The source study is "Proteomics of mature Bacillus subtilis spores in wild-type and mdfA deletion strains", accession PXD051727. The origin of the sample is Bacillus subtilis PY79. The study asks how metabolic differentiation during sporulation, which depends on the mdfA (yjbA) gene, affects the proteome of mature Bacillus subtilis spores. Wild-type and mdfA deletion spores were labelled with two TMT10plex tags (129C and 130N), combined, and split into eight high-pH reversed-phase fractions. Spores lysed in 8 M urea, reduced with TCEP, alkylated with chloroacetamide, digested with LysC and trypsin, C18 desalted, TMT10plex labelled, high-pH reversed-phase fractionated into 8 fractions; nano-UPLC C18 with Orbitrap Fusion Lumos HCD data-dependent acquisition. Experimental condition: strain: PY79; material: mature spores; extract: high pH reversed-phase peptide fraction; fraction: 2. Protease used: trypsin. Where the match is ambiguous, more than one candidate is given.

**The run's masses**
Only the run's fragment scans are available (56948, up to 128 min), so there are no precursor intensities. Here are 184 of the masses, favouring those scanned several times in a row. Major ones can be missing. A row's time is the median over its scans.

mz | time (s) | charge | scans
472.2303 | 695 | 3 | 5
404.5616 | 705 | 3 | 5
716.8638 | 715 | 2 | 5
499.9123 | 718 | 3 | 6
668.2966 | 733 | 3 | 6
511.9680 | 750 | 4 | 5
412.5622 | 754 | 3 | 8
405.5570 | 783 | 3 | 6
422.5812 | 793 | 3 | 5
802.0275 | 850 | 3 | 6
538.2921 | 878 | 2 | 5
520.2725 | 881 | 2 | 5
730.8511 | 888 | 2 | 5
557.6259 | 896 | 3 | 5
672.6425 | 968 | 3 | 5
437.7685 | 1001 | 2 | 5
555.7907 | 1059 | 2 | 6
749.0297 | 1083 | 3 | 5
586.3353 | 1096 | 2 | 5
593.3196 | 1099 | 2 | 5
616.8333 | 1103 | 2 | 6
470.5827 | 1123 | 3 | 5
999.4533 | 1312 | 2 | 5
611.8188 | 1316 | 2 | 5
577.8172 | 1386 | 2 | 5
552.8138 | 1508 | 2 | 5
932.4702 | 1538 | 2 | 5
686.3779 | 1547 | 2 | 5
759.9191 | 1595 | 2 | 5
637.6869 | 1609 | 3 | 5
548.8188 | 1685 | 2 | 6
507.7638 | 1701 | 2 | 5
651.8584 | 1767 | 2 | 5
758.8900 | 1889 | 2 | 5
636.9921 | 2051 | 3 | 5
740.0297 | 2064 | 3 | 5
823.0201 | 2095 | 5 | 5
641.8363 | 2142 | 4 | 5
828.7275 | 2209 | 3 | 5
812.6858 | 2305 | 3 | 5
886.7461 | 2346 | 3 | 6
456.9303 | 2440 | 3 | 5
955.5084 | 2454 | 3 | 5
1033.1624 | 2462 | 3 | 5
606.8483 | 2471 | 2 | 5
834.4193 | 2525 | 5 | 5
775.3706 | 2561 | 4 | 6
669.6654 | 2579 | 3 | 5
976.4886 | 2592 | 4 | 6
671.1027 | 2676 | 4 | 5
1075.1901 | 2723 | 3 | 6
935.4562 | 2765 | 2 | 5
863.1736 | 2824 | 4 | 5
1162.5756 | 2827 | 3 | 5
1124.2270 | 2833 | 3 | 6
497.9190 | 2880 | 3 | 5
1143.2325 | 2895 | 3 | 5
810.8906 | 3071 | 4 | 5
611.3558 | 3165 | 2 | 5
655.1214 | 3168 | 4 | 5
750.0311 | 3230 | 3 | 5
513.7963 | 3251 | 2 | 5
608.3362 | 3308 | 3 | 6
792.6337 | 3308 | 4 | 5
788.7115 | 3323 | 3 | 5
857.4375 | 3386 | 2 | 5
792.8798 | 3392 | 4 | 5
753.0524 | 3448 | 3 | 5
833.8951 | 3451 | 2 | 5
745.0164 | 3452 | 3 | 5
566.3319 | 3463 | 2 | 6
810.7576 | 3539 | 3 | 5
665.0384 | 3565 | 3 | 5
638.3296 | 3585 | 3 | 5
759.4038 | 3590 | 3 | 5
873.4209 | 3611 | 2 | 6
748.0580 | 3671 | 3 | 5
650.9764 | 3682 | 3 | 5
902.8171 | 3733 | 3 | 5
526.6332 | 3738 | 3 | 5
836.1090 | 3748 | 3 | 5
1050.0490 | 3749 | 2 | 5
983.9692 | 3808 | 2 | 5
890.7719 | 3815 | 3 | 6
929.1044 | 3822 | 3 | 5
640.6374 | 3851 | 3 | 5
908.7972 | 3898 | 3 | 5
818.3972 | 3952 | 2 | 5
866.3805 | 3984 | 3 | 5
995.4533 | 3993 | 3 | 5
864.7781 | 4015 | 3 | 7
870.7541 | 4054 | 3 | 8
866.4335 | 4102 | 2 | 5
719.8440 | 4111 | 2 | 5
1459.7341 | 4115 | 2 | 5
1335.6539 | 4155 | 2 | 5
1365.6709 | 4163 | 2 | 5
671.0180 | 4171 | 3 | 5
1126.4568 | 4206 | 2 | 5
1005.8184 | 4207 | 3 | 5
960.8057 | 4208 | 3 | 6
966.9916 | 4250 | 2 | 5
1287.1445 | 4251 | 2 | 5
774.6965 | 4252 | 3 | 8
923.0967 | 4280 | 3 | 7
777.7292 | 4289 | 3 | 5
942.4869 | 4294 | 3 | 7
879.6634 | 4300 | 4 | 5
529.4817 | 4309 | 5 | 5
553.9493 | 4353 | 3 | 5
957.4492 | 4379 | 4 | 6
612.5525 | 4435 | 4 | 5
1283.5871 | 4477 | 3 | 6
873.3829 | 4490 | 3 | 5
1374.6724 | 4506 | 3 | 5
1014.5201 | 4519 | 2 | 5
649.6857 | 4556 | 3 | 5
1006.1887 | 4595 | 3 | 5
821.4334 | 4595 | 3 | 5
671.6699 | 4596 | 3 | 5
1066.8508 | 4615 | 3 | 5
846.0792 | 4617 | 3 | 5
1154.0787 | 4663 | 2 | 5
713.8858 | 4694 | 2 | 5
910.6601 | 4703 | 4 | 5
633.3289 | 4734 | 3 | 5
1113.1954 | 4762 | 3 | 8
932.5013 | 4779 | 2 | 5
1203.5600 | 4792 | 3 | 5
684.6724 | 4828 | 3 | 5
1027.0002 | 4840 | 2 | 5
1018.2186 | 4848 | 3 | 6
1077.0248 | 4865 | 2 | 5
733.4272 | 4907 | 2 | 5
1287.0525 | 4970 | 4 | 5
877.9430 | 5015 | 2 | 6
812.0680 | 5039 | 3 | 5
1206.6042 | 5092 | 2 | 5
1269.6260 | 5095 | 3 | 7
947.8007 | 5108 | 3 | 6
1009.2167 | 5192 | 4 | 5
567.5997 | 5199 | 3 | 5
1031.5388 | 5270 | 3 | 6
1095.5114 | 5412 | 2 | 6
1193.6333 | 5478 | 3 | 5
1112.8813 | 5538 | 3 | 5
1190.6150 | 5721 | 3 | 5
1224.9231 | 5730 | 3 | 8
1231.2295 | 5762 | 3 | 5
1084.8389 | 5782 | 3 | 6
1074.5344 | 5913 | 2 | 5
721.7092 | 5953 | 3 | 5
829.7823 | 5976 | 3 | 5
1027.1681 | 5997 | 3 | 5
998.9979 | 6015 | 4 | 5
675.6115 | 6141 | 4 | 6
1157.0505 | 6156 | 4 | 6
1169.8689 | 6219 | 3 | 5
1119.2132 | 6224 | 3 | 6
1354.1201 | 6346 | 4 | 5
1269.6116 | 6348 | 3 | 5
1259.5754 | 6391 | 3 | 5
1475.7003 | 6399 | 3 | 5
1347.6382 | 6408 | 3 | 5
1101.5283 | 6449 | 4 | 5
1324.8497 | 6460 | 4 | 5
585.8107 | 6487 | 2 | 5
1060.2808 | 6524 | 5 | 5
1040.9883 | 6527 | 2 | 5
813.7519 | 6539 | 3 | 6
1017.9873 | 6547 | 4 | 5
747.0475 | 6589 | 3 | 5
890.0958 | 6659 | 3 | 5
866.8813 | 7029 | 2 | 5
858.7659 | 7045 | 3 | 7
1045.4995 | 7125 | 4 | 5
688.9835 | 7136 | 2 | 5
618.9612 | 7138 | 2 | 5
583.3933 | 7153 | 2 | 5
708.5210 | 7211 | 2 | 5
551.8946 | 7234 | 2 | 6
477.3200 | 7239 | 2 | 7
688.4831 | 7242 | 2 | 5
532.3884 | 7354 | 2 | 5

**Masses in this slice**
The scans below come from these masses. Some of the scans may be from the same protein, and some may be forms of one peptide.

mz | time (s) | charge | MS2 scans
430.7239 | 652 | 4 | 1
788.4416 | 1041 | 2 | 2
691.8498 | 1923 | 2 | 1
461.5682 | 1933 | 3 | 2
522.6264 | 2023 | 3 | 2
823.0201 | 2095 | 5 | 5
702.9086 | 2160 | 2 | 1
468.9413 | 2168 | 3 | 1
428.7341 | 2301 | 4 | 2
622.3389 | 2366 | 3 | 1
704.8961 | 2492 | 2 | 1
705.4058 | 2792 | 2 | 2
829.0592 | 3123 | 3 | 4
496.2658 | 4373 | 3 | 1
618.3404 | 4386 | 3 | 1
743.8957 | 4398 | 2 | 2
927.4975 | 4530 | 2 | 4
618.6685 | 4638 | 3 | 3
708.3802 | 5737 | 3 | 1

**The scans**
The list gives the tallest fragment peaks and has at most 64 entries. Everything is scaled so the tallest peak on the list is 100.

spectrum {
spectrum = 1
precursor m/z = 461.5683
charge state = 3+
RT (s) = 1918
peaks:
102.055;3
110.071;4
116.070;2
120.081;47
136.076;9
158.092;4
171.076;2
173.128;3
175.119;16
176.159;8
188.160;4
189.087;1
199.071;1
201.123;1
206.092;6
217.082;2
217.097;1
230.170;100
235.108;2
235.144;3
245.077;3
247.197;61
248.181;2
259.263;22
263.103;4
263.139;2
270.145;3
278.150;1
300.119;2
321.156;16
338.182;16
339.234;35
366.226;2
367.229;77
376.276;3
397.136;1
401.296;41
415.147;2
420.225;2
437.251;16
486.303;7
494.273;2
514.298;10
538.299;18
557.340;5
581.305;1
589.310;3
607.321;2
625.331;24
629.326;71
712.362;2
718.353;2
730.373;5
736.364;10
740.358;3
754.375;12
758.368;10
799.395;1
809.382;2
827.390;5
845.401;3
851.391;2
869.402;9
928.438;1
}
Peptide call: (+229.16)-HFDESTVYR
Estimated probability: 99%
Not ruled out: nothing close
From: Glutamyl-tRNA(Gln) amidotransferase subunit A (gatA, O06491)
Assigned peaks: 175.119 = y(1); 338.182 = y(2); 437.251 = y(3); 538.299 = y(4); 625.331 = y(5); 754.375 = y(6); 869.402 = y(7); 367.229 = b(1); 514.298 = b(2); 629.326 = b(3); 758.368 = b(4); 845.401 = b(5); 158.092 = y(1)-17; 321.156 = y(2)-17; 420.225 = y(3)-17; 607.321 = y(5)-18; 736.364 = y(6)-18; 851.391 = y(7)-18; 740.358 = b(4)-18; 827.390 = b(5)-18; 928.438 = b(6)-18; 339.234 = a(1); 486.303 = a(2); 730.373 = a(4); 171.076 = int ST-18; 173.128 = int TV-28; 189.087 = int ST; 199.071 = int ES-18; 201.123 = int TV; 217.082 = int ES; 235.108 = int FD-28; 235.144 = int VY-28; 245.077 = int DE; 263.103 = int FD; 263.139 = int VY; 102.055 = imm E; 110.071 = imm H; 120.081 = imm F; 136.076 = imm Y; 230.170 = tag ion

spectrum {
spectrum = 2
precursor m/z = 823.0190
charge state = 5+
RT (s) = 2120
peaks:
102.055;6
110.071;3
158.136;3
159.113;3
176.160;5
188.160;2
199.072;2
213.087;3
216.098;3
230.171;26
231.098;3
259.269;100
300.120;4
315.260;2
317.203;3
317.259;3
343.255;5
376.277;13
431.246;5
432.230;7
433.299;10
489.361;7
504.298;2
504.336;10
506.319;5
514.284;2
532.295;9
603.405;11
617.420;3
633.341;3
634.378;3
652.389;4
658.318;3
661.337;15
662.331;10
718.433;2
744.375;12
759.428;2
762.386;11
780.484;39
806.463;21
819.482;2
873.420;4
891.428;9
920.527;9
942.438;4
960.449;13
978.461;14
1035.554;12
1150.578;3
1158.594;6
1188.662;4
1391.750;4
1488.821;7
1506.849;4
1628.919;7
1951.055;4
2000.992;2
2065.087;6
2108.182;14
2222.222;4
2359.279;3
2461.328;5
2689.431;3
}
Peptide call: no reliable match

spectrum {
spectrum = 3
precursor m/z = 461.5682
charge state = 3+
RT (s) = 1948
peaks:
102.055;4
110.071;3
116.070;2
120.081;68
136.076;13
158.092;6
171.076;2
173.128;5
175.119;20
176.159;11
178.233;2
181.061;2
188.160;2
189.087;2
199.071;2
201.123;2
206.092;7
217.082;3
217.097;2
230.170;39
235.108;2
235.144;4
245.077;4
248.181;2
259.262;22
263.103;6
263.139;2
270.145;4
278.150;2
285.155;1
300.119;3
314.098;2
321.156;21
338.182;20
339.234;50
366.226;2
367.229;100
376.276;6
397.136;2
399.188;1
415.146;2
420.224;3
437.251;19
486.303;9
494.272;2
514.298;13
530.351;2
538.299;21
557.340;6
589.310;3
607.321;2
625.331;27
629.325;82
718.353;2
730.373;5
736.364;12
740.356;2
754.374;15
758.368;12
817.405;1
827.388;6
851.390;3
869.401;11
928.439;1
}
The same precursor as scan 1. Recurring here: scan 1's b(4), y(1), y(2), y(3), y(4), y(5), y(6) and y(7).
Peptide call: (+229.16)-HFDESTVYR
Estimated probability: 99%
Not ruled out: nothing close
From: Glutamyl-tRNA(Gln) amidotransferase subunit A (gatA, O06491)
Assigned peaks: 175.119 = y(1); 338.182 = y(2); 437.251 = y(3); 538.299 = y(4); 625.331 = y(5); 754.374 = y(6); 869.401 = y(7); 367.229 = b(1); 514.298 = b(2); 629.325 = b(3); 758.368 = b(4); 158.092 = y(1)-17; 321.156 = y(2)-17; 420.224 = y(3)-17; 607.321 = y(5)-18; 736.364 = y(6)-18; 851.390 = y(7)-18; 740.356 = b(4)-18; 827.388 = b(5)-18; 928.439 = b(6)-18; 339.234 = a(1); 486.303 = a(2); 730.373 = a(4); 171.076 = int ST-18; 173.128 = int TV-28; 189.087 = int ST; 199.071 = int ES-18; 201.123 = int TV; 217.082 = int ES; 235.108 = int FD-28; 235.144 = int VY-28; 245.077 = int DE; 263.103 = int FD; 263.139 = int VY; 102.055 = imm E; 110.071 = imm H; 120.081 = imm F; 136.076 = imm Y; 230.170 = tag ion

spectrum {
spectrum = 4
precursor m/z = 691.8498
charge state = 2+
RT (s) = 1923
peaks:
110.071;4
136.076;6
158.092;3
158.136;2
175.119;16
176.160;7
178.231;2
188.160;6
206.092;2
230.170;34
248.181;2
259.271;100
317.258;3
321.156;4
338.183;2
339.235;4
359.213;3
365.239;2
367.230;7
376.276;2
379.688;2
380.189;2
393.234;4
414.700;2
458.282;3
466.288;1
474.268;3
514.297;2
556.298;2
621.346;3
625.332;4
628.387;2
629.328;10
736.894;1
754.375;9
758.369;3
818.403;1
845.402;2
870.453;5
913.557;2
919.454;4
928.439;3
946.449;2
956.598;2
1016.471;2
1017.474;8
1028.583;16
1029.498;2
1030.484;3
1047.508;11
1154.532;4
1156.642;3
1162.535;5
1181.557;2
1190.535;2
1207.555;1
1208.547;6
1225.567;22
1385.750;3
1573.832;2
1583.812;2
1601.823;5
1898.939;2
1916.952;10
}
The same neutral mass as scan 1, in a different charge state and at about the same time. The peaks in common include that scan's b(2), b(3), b(4), b(5), y(1), y(2), y(5) and y(6).
Peptide call: (+229.16)-HFDESTVYR
Estimated probability: 99%
Not ruled out: nothing close
From: Glutamyl-tRNA(Gln) amidotransferase subunit A (gatA, O06491)
Assigned peaks: 175.119 = y(1); 338.183 = y(2); 625.332 = y(5); 754.375 = y(6); 1016.471 = y(8); 367.230 = b(1); 514.297 = b(2); 629.328 = b(3); 758.369 = b(4); 379.688 = b(4)^2; 845.402 = b(5); 946.449 = b(6); 158.092 = y(1)-17; 321.156 = y(2)-17; 928.439 = b(6)-18; 339.235 = a(1); 110.071 = imm H; 136.076 = imm Y; 230.170 = tag ion
Apparently also in the isolation window: (+229.16)-YYK(+229.16)DQTQSEVAER (3+), giving 474.268 = y(4); 556.298 = b(2); 818.403 = y(7); 913.557 = b(3); 919.454 = y(8); 1028.583 = b(4); 1047.508 = y(9); 1156.642 = b(5); 1162.535 = y(10); 1385.750 = b(7); 1601.823 = b(9)

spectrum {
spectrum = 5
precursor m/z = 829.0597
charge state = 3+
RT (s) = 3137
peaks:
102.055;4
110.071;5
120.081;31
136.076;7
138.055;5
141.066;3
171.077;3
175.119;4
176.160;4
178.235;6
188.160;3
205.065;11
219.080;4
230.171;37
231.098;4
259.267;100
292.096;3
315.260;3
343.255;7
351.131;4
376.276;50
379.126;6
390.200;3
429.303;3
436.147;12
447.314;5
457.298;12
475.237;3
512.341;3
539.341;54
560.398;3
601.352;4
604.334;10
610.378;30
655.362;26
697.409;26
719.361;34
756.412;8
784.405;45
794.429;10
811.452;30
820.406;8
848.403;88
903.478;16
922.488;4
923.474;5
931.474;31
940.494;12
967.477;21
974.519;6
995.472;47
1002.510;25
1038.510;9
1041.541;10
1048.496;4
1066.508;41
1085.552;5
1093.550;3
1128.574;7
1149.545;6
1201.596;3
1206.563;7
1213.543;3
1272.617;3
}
Peptide call: (+229.16)-LNM(+15.99)DEFAM(+15.99)GSSTENSAYK(+229.16)
Estimated probability: 99%
Not ruled out: nothing close
From: Glutamyl-tRNA(Gln) amidotransferase subunit A (gatA, O06491)
Assigned peaks: 376.276 = y(1); 539.341 = y(2); 610.378 = y(3); 697.409 = y(4); 811.452 = y(5); 940.494 = y(6); 1041.541 = y(7); 1128.574 = y(8); 343.255 = b(1); 457.298 = b(2); 604.334 = b(3); 719.361 = b(4); 848.403 = b(5); 995.472 = b(6); 1066.508 = b(7); 1213.543 = b(8); 794.429 = y(5)-17; 922.488 = y(6)-18; 923.474 = y(6)-17; 655.362 = b(4)-64; 784.405 = b(5)-64; 931.474 = b(6)-64; 1002.510 = b(7)-64; 1048.496 = b(7)-18; 1149.545 = b(8)-64; 1206.563 = b(9)-64; 315.260 = a(1); 429.303 = a(2); 820.406 = a(5); 967.477 = a(6); 1038.510 = a(7); 205.065 = int M(+15.99)G; 219.080 = int AM(+15.99); 231.098 = int TE; 292.096 = int M(+15.99)GS; 379.126 = int M(+15.99)GSS; 102.055 = imm E; 120.081 = imm F; 136.076 = imm Y; 230.171 = tag ion

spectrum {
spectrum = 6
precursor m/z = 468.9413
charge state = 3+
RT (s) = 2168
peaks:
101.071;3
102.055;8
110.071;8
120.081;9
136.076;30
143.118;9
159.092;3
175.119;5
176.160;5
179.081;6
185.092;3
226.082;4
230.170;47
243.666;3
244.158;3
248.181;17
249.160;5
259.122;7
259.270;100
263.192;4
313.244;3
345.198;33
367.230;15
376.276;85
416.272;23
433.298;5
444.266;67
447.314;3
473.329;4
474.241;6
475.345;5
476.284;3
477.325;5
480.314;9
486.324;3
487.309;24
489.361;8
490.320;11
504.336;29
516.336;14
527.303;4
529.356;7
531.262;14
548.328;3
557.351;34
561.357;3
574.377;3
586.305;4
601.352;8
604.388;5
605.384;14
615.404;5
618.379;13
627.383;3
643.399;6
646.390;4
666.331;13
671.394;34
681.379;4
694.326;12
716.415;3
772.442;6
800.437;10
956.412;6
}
Peptide call: (+229.16)-DVINETQK(+229.16)
Estimated probability: 99%
Not ruled out: nothing close
From: Uncharacterized protein YkgA (ykgA, O34497)
Assigned peaks: 376.276 = y(1); 504.336 = y(2); 605.384 = y(3); 345.198 = b(1); 444.266 = b(2); 557.351 = b(3); 671.394 = b(4); 800.437 = b(5); 486.324 = y(2)-18; 487.309 = y(2)-17; 244.158 = y(2)-17^2; 716.415 = y(4)-18; 416.272 = a(2); 529.356 = a(3); 643.399 = a(4); 772.442 = a(5); 101.071 = imm Q; 102.055 = imm E; 230.170 = tag ion

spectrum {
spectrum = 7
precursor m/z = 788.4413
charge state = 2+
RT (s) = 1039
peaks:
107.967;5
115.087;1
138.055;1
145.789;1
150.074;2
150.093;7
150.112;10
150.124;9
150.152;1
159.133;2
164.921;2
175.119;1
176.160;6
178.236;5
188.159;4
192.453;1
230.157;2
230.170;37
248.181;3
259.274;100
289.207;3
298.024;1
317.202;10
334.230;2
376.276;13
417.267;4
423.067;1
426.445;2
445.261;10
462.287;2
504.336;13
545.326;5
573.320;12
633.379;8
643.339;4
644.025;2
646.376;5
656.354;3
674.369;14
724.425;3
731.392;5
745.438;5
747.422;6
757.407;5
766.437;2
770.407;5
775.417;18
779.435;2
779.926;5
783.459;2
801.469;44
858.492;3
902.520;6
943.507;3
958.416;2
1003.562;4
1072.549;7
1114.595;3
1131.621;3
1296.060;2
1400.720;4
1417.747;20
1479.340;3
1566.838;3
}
Peptide call: (+229.16)-SQQTTPAEQK(+229.16)
Estimated probability: 99%
Not ruled out: nothing close
From: Uncharacterized protein YxjG (yxjG, P42318)
Assigned peaks: 376.276 = y(1); 504.336 = y(2); 633.379 = y(3); 801.469 = y(5); 902.520 = y(6); 1003.562 = y(7); 1131.621 = y(8); 317.202 = b(1); 445.261 = b(2); 573.320 = b(3); 674.369 = b(4); 775.417 = b(5); 943.507 = b(7); 1072.549 = b(8); 783.459 = y(5)-18; 1114.595 = y(8)-17; 656.354 = b(4)-18; 757.407 = b(5)-18; 289.207 = a(1); 417.267 = a(2); 545.326 = a(3); 646.376 = a(4); 747.422 = a(5); 779.435 = precursor-18^2; 779.926 = precursor-17^2; 230.170 = tag ion

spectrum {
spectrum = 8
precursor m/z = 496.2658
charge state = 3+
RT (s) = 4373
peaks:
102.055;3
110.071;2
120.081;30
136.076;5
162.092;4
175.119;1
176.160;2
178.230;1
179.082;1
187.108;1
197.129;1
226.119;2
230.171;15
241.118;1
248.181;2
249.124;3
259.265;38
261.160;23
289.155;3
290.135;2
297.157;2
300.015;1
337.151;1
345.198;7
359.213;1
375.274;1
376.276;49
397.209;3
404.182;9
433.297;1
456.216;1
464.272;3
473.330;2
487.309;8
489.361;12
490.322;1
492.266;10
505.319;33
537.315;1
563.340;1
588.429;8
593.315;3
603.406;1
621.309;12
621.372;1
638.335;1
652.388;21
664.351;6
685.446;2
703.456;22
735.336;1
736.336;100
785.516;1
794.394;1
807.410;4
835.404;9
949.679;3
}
Peptide call: (+229.16)-DFEDVFEK(+229.16)
Estimated probability: 99%
Not ruled out: nothing close
From: Glutamyl-tRNA(Gln) amidotransferase subunit A (gatA, O06491)
Assigned peaks: 376.276 = y(1); 505.319 = y(2); 652.388 = y(3); 345.198 = b(1); 492.266 = b(2); 621.309 = b(3); 736.336 = b(4); 835.404 = b(5); 487.309 = y(2)-18; 464.272 = a(2); 593.315 = a(3); 807.410 = a(5); 102.055 = imm E; 120.081 = imm F; 230.171 = tag ion

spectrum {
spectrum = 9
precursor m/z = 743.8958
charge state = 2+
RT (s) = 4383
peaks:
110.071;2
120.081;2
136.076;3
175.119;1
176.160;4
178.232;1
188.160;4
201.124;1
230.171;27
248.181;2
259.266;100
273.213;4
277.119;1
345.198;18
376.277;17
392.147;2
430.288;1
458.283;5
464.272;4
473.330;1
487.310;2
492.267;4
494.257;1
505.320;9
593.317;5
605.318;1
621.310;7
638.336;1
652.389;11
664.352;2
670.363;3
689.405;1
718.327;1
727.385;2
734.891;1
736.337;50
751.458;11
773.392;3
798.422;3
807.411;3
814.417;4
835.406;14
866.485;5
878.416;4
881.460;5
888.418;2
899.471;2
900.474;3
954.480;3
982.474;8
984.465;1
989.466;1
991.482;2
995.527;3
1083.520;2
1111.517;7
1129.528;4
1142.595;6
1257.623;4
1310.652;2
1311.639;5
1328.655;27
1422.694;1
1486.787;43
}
Same neutral mass as scan 8, at another charge and at about the same time. The peaks in common include scan 8's b(1), b(2), b(3), b(4), b(5), y(1), y(2) and y(3).
Peptide call: (+229.16)-DFEDVFEK(+229.16)
Estimated probability: 99%
Not ruled out: nothing close
From: Glutamyl-tRNA(Gln) amidotransferase subunit A (gatA, O06491)
Assigned peaks: 376.277 = y(1); 505.320 = y(2); 652.389 = y(3); 751.458 = y(4); 866.485 = y(5); 995.527 = y(6); 1142.595 = y(7); 345.198 = b(1); 492.267 = b(2); 621.310 = b(3); 736.337 = b(4); 835.406 = b(5); 982.474 = b(6); 1111.517 = b(7); 487.310 = y(2)-18; 718.327 = b(4)-18; 464.272 = a(2); 593.317 = a(3); 807.411 = a(5); 954.480 = a(6); 1083.520 = a(7); 734.891 = precursor-18^2; 1486.787 = precursor; 392.147 = int FED; 120.081 = imm F; 230.171 = tag ion

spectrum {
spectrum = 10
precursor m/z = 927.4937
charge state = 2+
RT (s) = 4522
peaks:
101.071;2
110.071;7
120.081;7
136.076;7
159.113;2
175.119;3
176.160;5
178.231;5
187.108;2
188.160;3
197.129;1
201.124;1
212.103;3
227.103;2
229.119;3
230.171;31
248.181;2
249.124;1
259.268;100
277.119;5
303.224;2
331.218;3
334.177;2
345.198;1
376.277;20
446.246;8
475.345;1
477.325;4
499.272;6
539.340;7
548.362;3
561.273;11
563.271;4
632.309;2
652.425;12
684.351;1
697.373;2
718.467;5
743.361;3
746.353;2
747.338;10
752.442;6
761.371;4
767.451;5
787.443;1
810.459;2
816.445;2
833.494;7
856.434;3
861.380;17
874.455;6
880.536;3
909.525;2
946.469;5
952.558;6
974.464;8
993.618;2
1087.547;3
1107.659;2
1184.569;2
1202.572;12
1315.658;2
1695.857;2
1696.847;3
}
Peptide call: (+229.16)-TDN(+0.98)ADNLIDLYK(+229.16)
Estimated probability: 99%
Not ruled out: nothing close
From: Glutamyl-tRNA(Gln) amidotransferase subunit A (gatA, O06491)
Assigned peaks: 376.277 = y(1); 539.340 = y(2); 652.425 = y(3); 767.451 = y(4); 880.536 = y(5); 993.618 = y(6); 1107.659 = y(7); 331.218 = b(1); 446.246 = b(2); 561.273 = b(3); 632.309 = b(4); 747.338 = b(5); 861.380 = b(6); 974.464 = b(7); 1087.547 = b(8); 1202.572 = b(9); 1315.658 = b(10); 1184.569 = b(9)-18; 303.224 = a(1); 946.469 = a(7); 136.076 = imm Y; 230.171 = tag ion

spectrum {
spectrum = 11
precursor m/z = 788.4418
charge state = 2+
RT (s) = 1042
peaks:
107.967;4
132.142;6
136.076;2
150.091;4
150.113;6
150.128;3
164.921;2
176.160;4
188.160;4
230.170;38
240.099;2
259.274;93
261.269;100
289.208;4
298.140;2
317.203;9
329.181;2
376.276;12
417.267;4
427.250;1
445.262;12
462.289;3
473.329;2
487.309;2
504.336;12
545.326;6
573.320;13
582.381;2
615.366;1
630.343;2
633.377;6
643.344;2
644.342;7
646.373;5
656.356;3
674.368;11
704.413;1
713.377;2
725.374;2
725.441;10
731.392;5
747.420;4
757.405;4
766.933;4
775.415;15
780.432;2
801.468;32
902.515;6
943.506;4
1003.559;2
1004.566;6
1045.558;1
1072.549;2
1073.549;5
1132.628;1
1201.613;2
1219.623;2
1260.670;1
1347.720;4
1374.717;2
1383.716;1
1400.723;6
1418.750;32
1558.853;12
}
Same precursor as scan 7 and at about the same time. Shared peaks include scan 7's b(7), b(8), y(1), y(2), y(3), y(5), y(6) and y(7).
Peptide call: (+229.16)-SQQTTPAEQK(+229.16)
Estimated probability: 99%
Not ruled out: nothing close
From: Uncharacterized protein YxjG (yxjG, P42318)
Assigned peaks: 376.276 = y(1); 504.336 = y(2); 633.377 = y(3); 704.413 = y(4); 801.468 = y(5); 902.515 = y(6); 1003.559 = y(7); 630.343 = y(9)^2; 317.203 = b(1); 445.262 = b(2); 573.320 = b(3); 674.368 = b(4); 775.415 = b(5); 943.506 = b(7); 1072.549 = b(8); 487.309 = y(2)-17; 615.366 = y(3)-18; 427.250 = b(2)-18; 656.356 = b(4)-18; 757.405 = b(5)-18; 289.208 = a(1); 417.267 = a(2); 545.326 = a(3); 646.373 = a(4); 747.420 = a(5); 298.140 = int PAE; 230.170 = tag ion

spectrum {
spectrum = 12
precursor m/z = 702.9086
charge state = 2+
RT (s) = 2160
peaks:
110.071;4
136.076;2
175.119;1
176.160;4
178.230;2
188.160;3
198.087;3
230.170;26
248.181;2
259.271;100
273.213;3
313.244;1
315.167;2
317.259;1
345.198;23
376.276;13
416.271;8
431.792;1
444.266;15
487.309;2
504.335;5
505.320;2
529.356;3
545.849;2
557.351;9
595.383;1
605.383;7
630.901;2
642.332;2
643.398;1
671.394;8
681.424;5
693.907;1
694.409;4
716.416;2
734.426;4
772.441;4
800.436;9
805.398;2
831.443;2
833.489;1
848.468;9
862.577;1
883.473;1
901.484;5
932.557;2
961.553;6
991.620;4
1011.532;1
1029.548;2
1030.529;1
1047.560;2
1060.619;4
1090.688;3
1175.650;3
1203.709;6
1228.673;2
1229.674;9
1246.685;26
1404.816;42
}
The same neutral mass as scan 6, at another charge and at about the same time. The peaks in common include that scan's b(1), b(2), b(3), b(4), b(5), y(1), y(2) and y(3).
Peptide call: (+229.16)-DVINETQK(+229.16)
Estimated probability: 99%
Not ruled out: nothing close
From: Uncharacterized protein YkgA (ykgA, O34497)
Assigned peaks: 376.276 = y(1); 504.335 = y(2); 605.383 = y(3); 734.426 = y(4); 848.468 = y(5); 961.553 = y(6); 1060.619 = y(7); 345.198 = b(1); 444.266 = b(2); 557.351 = b(3); 671.394 = b(4); 800.436 = b(5); 901.484 = b(6); 1029.548 = b(7); 487.309 = y(2)-17; 716.416 = y(4)-18; 831.443 = y(5)-17; 883.473 = b(6)-18; 1011.532 = b(7)-18; 416.271 = a(2); 529.356 = a(3); 643.398 = a(4); 772.441 = a(5); 693.907 = precursor-18^2; 1404.816 = precursor; 230.170 = tag ion

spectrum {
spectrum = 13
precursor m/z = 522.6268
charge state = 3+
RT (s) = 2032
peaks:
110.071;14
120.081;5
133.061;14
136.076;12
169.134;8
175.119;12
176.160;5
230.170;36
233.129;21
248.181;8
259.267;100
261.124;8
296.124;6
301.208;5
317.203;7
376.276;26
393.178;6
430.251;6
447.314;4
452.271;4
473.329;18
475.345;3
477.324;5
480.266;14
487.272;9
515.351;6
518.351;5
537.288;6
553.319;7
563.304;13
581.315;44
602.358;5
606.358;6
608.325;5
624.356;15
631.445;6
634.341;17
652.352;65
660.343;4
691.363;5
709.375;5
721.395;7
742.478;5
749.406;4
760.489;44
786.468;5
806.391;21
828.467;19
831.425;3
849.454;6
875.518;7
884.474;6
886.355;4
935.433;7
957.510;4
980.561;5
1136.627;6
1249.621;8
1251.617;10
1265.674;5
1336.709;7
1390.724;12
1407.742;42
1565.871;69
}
Peptide call: (+229.16)-AEGFGN(+0.98)EVK(+229.16)R
Estimated probability: 99%
Not ruled out: nothing close
From: Glutamyl-tRNA(Gln) amidotransferase subunit A (gatA, O06491)
Assigned peaks: 175.119 = y(1); 631.445 = y(3); 760.489 = y(4); 875.518 = y(5); 1136.627 = y(8); 1265.674 = y(9); 301.208 = b(1); 430.251 = b(2); 487.272 = b(3); 634.341 = b(4); 691.363 = b(5); 806.391 = b(6); 935.433 = b(7); 515.351 = y(2)-17; 742.478 = y(4)-18; 1565.871 = precursor; 120.081 = imm F; 230.170 = tag ion

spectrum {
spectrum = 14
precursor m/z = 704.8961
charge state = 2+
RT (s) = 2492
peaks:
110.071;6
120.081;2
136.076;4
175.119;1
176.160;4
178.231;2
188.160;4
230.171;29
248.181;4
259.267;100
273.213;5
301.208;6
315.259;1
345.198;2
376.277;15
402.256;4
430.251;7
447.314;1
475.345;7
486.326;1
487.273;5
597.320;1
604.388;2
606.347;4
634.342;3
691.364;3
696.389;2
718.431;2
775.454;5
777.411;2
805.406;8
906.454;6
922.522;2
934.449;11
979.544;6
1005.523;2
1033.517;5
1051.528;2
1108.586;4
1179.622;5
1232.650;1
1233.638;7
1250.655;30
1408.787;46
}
Relative to scan 13, the neutral mass is about 157.08 Da lighter. The peaks in common include that scan's b(1), b(2), b(3), b(4) and b(5). Shifted by that mass: scan 13's y(5) to 718.431 (y(4) here), y(8) to 979.544 (y(7) here), y(9) to 1108.586 (y(8) here).
Peptide call: (+229.16)-AEGFGNEVK(+229.16)
Estimated probability: 99%
Not ruled out: nothing close
From: Glutamyl-tRNA(Gln) amidotransferase subunit A (gatA, O06491)
Assigned peaks: 376.277 = y(1); 475.345 = y(2); 604.388 = y(3); 718.431 = y(4); 775.454 = y(5); 922.522 = y(6); 979.544 = y(7); 1108.586 = y(8); 301.208 = b(1); 430.251 = b(2); 487.273 = b(3); 634.342 = b(4); 691.364 = b(5); 805.406 = b(6); 934.449 = b(7); 1033.517 = b(8); 273.213 = a(1); 402.256 = a(2); 606.347 = a(4); 777.411 = a(6); 906.454 = a(7); 1005.523 = a(8); 696.389 = precursor-17^2; 1408.787 = precursor; 120.081 = imm F; 230.171 = tag ion

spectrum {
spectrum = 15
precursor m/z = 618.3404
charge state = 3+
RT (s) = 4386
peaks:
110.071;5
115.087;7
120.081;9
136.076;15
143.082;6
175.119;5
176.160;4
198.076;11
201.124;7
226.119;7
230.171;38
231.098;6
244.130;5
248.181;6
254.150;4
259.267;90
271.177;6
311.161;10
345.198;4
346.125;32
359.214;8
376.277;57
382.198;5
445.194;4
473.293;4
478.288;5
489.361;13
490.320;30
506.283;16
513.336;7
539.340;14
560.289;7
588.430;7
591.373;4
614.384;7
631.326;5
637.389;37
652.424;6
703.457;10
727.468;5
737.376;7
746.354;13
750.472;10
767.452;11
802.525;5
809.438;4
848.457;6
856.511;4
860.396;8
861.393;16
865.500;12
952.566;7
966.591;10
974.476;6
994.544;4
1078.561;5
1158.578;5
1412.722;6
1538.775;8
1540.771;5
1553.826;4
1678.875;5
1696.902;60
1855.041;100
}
Compared with scan 10, the neutral mass is about 0.97 Da lighter. Recurring here: scan 10's y(1), y(2), y(3) and y(4). Shifted by that mass: that scan's b(3) to 560.289, b(4) to 631.326, b(5) to 746.354, b(6) to 860.396.
Peptide call: (+229.16)-TDNADNLIDLYK(+229.16)
Estimated probability: 99%
Not ruled out: nothing close
From: Glutamyl-tRNA(Gln) amidotransferase subunit A (gatA, O06491)
Assigned peaks: 376.277 = y(1); 539.340 = y(2); 652.424 = y(3); 767.452 = y(4); 560.289 = b(3); 631.326 = b(4); 746.354 = b(5); 860.396 = b(6); 136.076 = imm Y; 230.171 = tag ion

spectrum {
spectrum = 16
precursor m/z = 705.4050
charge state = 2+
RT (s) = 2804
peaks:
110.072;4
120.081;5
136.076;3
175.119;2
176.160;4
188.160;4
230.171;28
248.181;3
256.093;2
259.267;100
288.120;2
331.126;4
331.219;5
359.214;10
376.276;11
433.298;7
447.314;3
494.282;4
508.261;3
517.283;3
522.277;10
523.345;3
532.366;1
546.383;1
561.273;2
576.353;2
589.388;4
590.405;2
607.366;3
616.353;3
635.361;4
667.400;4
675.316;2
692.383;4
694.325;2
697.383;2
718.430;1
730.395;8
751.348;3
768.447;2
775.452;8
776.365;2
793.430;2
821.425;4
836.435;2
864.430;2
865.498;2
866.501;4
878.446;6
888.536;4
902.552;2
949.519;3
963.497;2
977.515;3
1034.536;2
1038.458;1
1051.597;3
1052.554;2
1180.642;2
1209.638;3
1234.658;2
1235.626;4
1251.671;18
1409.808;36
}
Peptide call: (+229.16)-EYLGEGVGK(+229.16)
Estimated probability: 99%
Not ruled out: nothing close
From: Glutamyl-tRNA(Gln) amidotransferase subunit A (gatA, O06491)
Assigned peaks: 376.276 = y(1); 433.298 = y(2); 532.366 = y(3); 589.388 = y(4); 718.430 = y(5); 775.452 = y(6); 888.536 = y(7); 1051.597 = y(8); 359.214 = b(1); 522.277 = b(2); 635.361 = b(3); 692.383 = b(4); 821.425 = b(5); 878.446 = b(6); 977.515 = b(7); 1034.536 = b(8); 331.219 = a(1); 494.282 = a(2); 607.366 = a(3); 793.430 = a(5); 949.519 = a(7); 1409.808 = precursor; 136.076 = imm Y; 230.171 = tag ion

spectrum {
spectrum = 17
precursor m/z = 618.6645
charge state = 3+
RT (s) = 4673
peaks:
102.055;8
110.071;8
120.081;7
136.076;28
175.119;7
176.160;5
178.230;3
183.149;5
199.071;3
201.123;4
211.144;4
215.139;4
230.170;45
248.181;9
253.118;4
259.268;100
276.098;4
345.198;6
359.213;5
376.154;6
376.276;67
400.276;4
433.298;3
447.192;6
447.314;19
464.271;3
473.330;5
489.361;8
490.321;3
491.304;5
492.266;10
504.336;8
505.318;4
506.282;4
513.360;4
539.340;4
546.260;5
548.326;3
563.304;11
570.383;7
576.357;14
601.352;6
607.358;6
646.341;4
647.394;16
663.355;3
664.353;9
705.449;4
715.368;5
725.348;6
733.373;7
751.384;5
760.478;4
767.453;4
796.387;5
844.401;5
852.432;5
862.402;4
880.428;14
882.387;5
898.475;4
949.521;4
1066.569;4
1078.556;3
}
Peptide call: no confident match

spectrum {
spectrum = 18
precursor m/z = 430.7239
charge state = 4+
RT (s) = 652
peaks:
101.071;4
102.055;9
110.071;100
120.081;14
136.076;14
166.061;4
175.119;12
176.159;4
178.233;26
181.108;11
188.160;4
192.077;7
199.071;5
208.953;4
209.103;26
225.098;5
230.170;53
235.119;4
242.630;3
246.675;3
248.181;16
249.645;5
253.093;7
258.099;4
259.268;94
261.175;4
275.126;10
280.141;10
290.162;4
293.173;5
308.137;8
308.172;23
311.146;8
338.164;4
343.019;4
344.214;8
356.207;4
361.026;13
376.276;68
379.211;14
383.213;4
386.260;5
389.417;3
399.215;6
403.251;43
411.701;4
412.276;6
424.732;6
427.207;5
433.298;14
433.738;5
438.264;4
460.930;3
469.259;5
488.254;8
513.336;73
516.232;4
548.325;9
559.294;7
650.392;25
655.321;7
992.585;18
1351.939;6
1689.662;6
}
Peptide call: VAHAFEQATDHHK(+229.16)
Estimated probability: 99%
Not ruled out: nothing close
From: Glutamyl-tRNA(Gln) amidotransferase subunit A (gatA, O06491)
Assigned peaks: 376.276 = y(1); 513.336 = y(2); 650.392 = y(3); 383.213 = y(4)^2; 433.738 = y(5)^2; 469.259 = y(6)^2; 308.172 = b(3); 379.211 = b(4); 655.321 = b(6); 424.732 = y(5)-18^2; 290.162 = b(3)-18; 280.141 = int AHA; 427.207 = int AHAF; 101.071 = imm Q; 102.055 = imm E; 110.071 = imm H; 120.081 = imm F; 230.170 = tag ion

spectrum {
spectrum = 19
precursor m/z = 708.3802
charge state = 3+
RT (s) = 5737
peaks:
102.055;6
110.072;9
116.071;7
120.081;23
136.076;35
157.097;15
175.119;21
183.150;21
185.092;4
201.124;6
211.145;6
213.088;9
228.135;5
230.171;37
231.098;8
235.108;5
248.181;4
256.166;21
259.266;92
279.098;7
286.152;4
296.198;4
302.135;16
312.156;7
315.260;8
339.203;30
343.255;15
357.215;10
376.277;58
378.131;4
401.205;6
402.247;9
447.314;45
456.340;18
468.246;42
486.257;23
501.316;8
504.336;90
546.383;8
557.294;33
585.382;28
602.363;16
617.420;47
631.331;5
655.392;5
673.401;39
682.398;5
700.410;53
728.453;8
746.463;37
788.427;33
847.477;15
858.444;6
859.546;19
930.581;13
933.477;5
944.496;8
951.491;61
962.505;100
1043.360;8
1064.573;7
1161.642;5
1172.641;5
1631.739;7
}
Peptide call: (+229.16)-ILEN(+0.98)FDPIYDATVVQR
Estimated probability: 99%
Not ruled out: nothing close
From: Glutamyl-tRNA(Gln) amidotransferase subunit A (gatA, O06491)
Assigned peaks: 175.119 = y(1); 402.247 = y(3); 501.316 = y(4); 602.363 = y(5); 673.401 = y(6); 788.427 = y(7); 951.491 = y(8); 1064.573 = y(9); 343.255 = b(1); 456.340 = b(2); 585.382 = b(3); 700.410 = b(4); 847.477 = b(5); 962.505 = b(6); 1172.641 = b(8); 286.152 = y(2)-17; 655.392 = y(6)-18; 933.477 = y(8)-18; 682.398 = b(4)-18; 944.496 = b(6)-18; 315.260 = a(1); 378.131 = int N(+0.98)FD; 102.055 = imm E; 120.081 = imm F; 136.076 = imm Y; 230.171 = tag ion

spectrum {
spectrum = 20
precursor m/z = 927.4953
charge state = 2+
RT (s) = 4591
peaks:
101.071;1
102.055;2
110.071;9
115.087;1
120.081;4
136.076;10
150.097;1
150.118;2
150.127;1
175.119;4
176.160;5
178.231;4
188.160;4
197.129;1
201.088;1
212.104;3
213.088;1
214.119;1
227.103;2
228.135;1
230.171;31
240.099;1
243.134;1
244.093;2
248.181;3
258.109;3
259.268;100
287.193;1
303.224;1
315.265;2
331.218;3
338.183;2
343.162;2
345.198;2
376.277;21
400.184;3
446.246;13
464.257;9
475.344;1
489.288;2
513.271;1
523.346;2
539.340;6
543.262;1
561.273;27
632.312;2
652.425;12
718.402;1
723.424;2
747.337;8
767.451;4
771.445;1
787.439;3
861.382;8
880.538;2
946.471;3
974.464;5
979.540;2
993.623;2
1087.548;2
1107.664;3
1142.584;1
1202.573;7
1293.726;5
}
The same precursor as scan 10. The peaks in common include scan 10's b(9), y(1), y(2), y(3), y(4), y(5), y(6) and y(7).
Peptide call: (+229.16)-TDN(+0.98)ADNLIDLYK(+229.16)
Estimated probability: 99%
Not ruled out: nothing close
From: Glutamyl-tRNA(Gln) amidotransferase subunit A (gatA, O06491)
Assigned peaks: 376.277 = y(1); 539.340 = y(2); 652.425 = y(3); 767.451 = y(4); 880.538 = y(5); 993.623 = y(6); 1107.664 = y(7); 1293.726 = y(9); 331.218 = b(1); 446.246 = b(2); 561.273 = b(3); 632.312 = b(4); 747.337 = b(5); 861.382 = b(6); 974.464 = b(7); 1087.548 = b(8); 1202.573 = b(9); 543.262 = b(3)-18; 303.224 = a(1); 946.471 = a(7); 343.162 = int DNL; 136.076 = imm Y; 230.171 = tag ion

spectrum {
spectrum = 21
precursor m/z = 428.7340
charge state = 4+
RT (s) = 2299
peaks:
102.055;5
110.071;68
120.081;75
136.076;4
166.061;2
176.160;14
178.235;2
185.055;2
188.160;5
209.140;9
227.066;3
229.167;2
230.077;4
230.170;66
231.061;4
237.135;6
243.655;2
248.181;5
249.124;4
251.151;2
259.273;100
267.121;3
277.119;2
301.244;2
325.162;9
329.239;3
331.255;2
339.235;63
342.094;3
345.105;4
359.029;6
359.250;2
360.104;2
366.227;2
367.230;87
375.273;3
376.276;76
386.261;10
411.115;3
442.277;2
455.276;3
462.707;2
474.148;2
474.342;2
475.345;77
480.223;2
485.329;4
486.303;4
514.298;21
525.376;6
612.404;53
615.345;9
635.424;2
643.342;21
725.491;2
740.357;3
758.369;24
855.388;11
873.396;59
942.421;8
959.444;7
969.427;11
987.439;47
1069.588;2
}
Peptide call: (+229.16)-HFEDDNIHVK(+229.16)
Estimated probability: 99%
Not ruled out: nothing close
From: Uncharacterized protein YkgA (ykgA, O34497)
Assigned peaks: 376.276 = y(1); 475.345 = y(2); 612.404 = y(3); 725.491 = y(4); 1069.588 = y(7); 367.230 = b(1); 514.298 = b(2); 643.342 = b(3); 758.369 = b(4); 873.396 = b(5); 987.439 = b(6); 359.250 = y(1)-17; 740.357 = b(4)-18; 855.388 = b(5)-18; 969.427 = b(6)-18; 339.235 = a(1); 486.303 = a(2); 615.345 = a(3); 959.444 = a(6); 209.140 = int HV-28; 230.077 = int DN; 231.061 = int DD; 237.135 = int HV; 249.124 = int FE-28; 251.151 = int IH; 277.119 = int FE; 342.094 = int EDD-18; 345.105 = int DDN; 360.104 = int EDD; 474.148 = int EDDN; 480.223 = int DNIH; 102.055 = imm E; 110.071 = imm H; 120.081 = imm F; 230.170 = tag ion

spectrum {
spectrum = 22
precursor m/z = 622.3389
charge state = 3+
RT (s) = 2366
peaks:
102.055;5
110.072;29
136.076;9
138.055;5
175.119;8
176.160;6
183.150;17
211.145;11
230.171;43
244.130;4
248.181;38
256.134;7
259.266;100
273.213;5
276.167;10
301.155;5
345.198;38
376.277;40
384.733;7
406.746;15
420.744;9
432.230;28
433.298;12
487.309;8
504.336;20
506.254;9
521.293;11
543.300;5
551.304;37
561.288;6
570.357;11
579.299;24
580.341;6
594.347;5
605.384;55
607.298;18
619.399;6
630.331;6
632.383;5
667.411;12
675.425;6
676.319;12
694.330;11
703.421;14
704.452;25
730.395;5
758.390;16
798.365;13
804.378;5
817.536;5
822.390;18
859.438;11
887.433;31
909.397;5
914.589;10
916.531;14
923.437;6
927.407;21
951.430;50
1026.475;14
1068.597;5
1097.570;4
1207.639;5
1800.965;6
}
Peptide call: (+229.16)-M(+15.99)ETSQEPLVTQK(+229.16)
Estimated probability: 99%
Not ruled out: nothing close
From: Probable multidrug resistance protein YoeA (yoeA, O34474)
Assigned peaks: 376.277 = y(1); 504.336 = y(2); 605.384 = y(3); 704.452 = y(4); 817.536 = y(5); 914.589 = y(6); 506.254 = b(2); 607.298 = b(3); 694.330 = b(4); 822.390 = b(5); 951.430 = b(6); 487.309 = y(2)-17; 543.300 = b(3)-64; 630.331 = b(4)-64; 676.319 = b(4)-18; 758.390 = b(5)-64; 804.378 = b(5)-18; 887.433 = b(6)-64; 1097.570 = b(8)-64; 579.299 = a(3); 923.437 = a(6); 102.055 = imm E; 230.171 = tag ion

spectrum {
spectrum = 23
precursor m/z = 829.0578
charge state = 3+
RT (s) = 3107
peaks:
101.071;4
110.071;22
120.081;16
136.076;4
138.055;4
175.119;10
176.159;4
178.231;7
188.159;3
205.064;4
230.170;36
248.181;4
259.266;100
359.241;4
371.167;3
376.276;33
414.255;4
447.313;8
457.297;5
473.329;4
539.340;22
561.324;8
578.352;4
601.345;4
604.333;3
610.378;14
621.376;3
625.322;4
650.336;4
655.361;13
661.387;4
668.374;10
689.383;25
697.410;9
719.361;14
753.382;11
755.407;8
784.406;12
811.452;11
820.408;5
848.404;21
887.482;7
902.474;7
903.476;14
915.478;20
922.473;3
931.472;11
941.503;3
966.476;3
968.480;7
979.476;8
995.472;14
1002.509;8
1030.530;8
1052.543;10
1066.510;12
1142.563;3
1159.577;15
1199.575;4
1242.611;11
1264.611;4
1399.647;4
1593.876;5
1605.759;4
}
Same precursor as scan 5. Shared peaks include that scan's b(5), b(6), b(7), y(1), y(2), y(3), y(4) and y(5).
Peptide call: (+229.16)-LNM(+15.99)DEFAM(+15.99)GSSTENSAYK(+229.16)
Estimated probability: 99%
Not ruled out: nothing close
From: Glutamyl-tRNA(Gln) amidotransferase subunit A (gatA, O06491)
Assigned peaks: 376.276 = y(1); 539.340 = y(2); 610.378 = y(3); 697.410 = y(4); 811.452 = y(5); 457.297 = b(2); 604.333 = b(3); 719.361 = b(4); 848.404 = b(5); 995.472 = b(6); 1066.510 = b(7); 655.361 = b(4)-64; 784.406 = b(5)-64; 931.472 = b(6)-64; 1002.509 = b(7)-64; 820.408 = a(5); 120.081 = imm F; 136.076 = imm Y; 230.170 = tag ion

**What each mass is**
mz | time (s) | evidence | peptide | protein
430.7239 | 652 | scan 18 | VAHAFEQATDHHK(+229.16) | gatA
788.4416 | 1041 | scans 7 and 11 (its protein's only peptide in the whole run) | (+229.16)-SQQTTPAEQK(+229.16) | yxjG (rests on one peptide)
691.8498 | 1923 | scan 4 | (+229.16)-HFDESTVYR | gatA
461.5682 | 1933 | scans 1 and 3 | (+229.16)-HFDESTVYR | gatA
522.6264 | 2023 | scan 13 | (+229.16)-AEGFGN(+0.98)EVK(+229.16)R | gatA
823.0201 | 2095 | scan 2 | not assigned | -
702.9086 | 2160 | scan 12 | (+229.16)-DVINETQK(+229.16) | ykgA
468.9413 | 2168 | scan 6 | (+229.16)-DVINETQK(+229.16) | ykgA
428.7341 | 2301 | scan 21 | (+229.16)-HFEDDNIHVK(+229.16) | ykgA
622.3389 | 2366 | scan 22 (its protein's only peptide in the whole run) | (+229.16)-M(+15.99)ETSQEPLVTQK(+229.16) | yoeA (rests on one peptide)
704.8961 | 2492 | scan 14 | (+229.16)-AEGFGNEVK(+229.16) | gatA
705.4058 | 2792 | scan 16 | (+229.16)-EYLGEGVGK(+229.16) | gatA
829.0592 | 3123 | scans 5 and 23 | (+229.16)-LNM(+15.99)DEFAM(+15.99)GSSTENSAYK(+229.16) | gatA
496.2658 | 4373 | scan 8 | (+229.16)-DFEDVFEK(+229.16) | gatA
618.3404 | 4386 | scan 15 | (+229.16)-TDNADNLIDLYK(+229.16) | gatA
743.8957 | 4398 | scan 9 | (+229.16)-DFEDVFEK(+229.16) | gatA
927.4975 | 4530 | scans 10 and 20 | (+229.16)-TDN(+0.98)ADNLIDLYK(+229.16) | gatA
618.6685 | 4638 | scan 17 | not assigned | -
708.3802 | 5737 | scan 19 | (+229.16)-ILEN(+0.98)FDPIYDATVVQR | gatA

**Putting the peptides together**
- Scans 1, 3, 4, 5, 8, 9, 10, 13, 14, 15, 16, 18, 19, 20 and 23: 9 peptides of Glutamyl-tRNA(Gln) amidotransferase subunit A (gatA, O06491). These scans cover residues 95-110, 122-139, 266-274, 333-344, 348-357, 388-395 and 459-480 of its 485 residues.
- Scans 6, 12 and 21: 2 peptides of Uncharacterized protein YkgA (ykgA, O34497). These scans cover residues 36-53 of its 286 residues.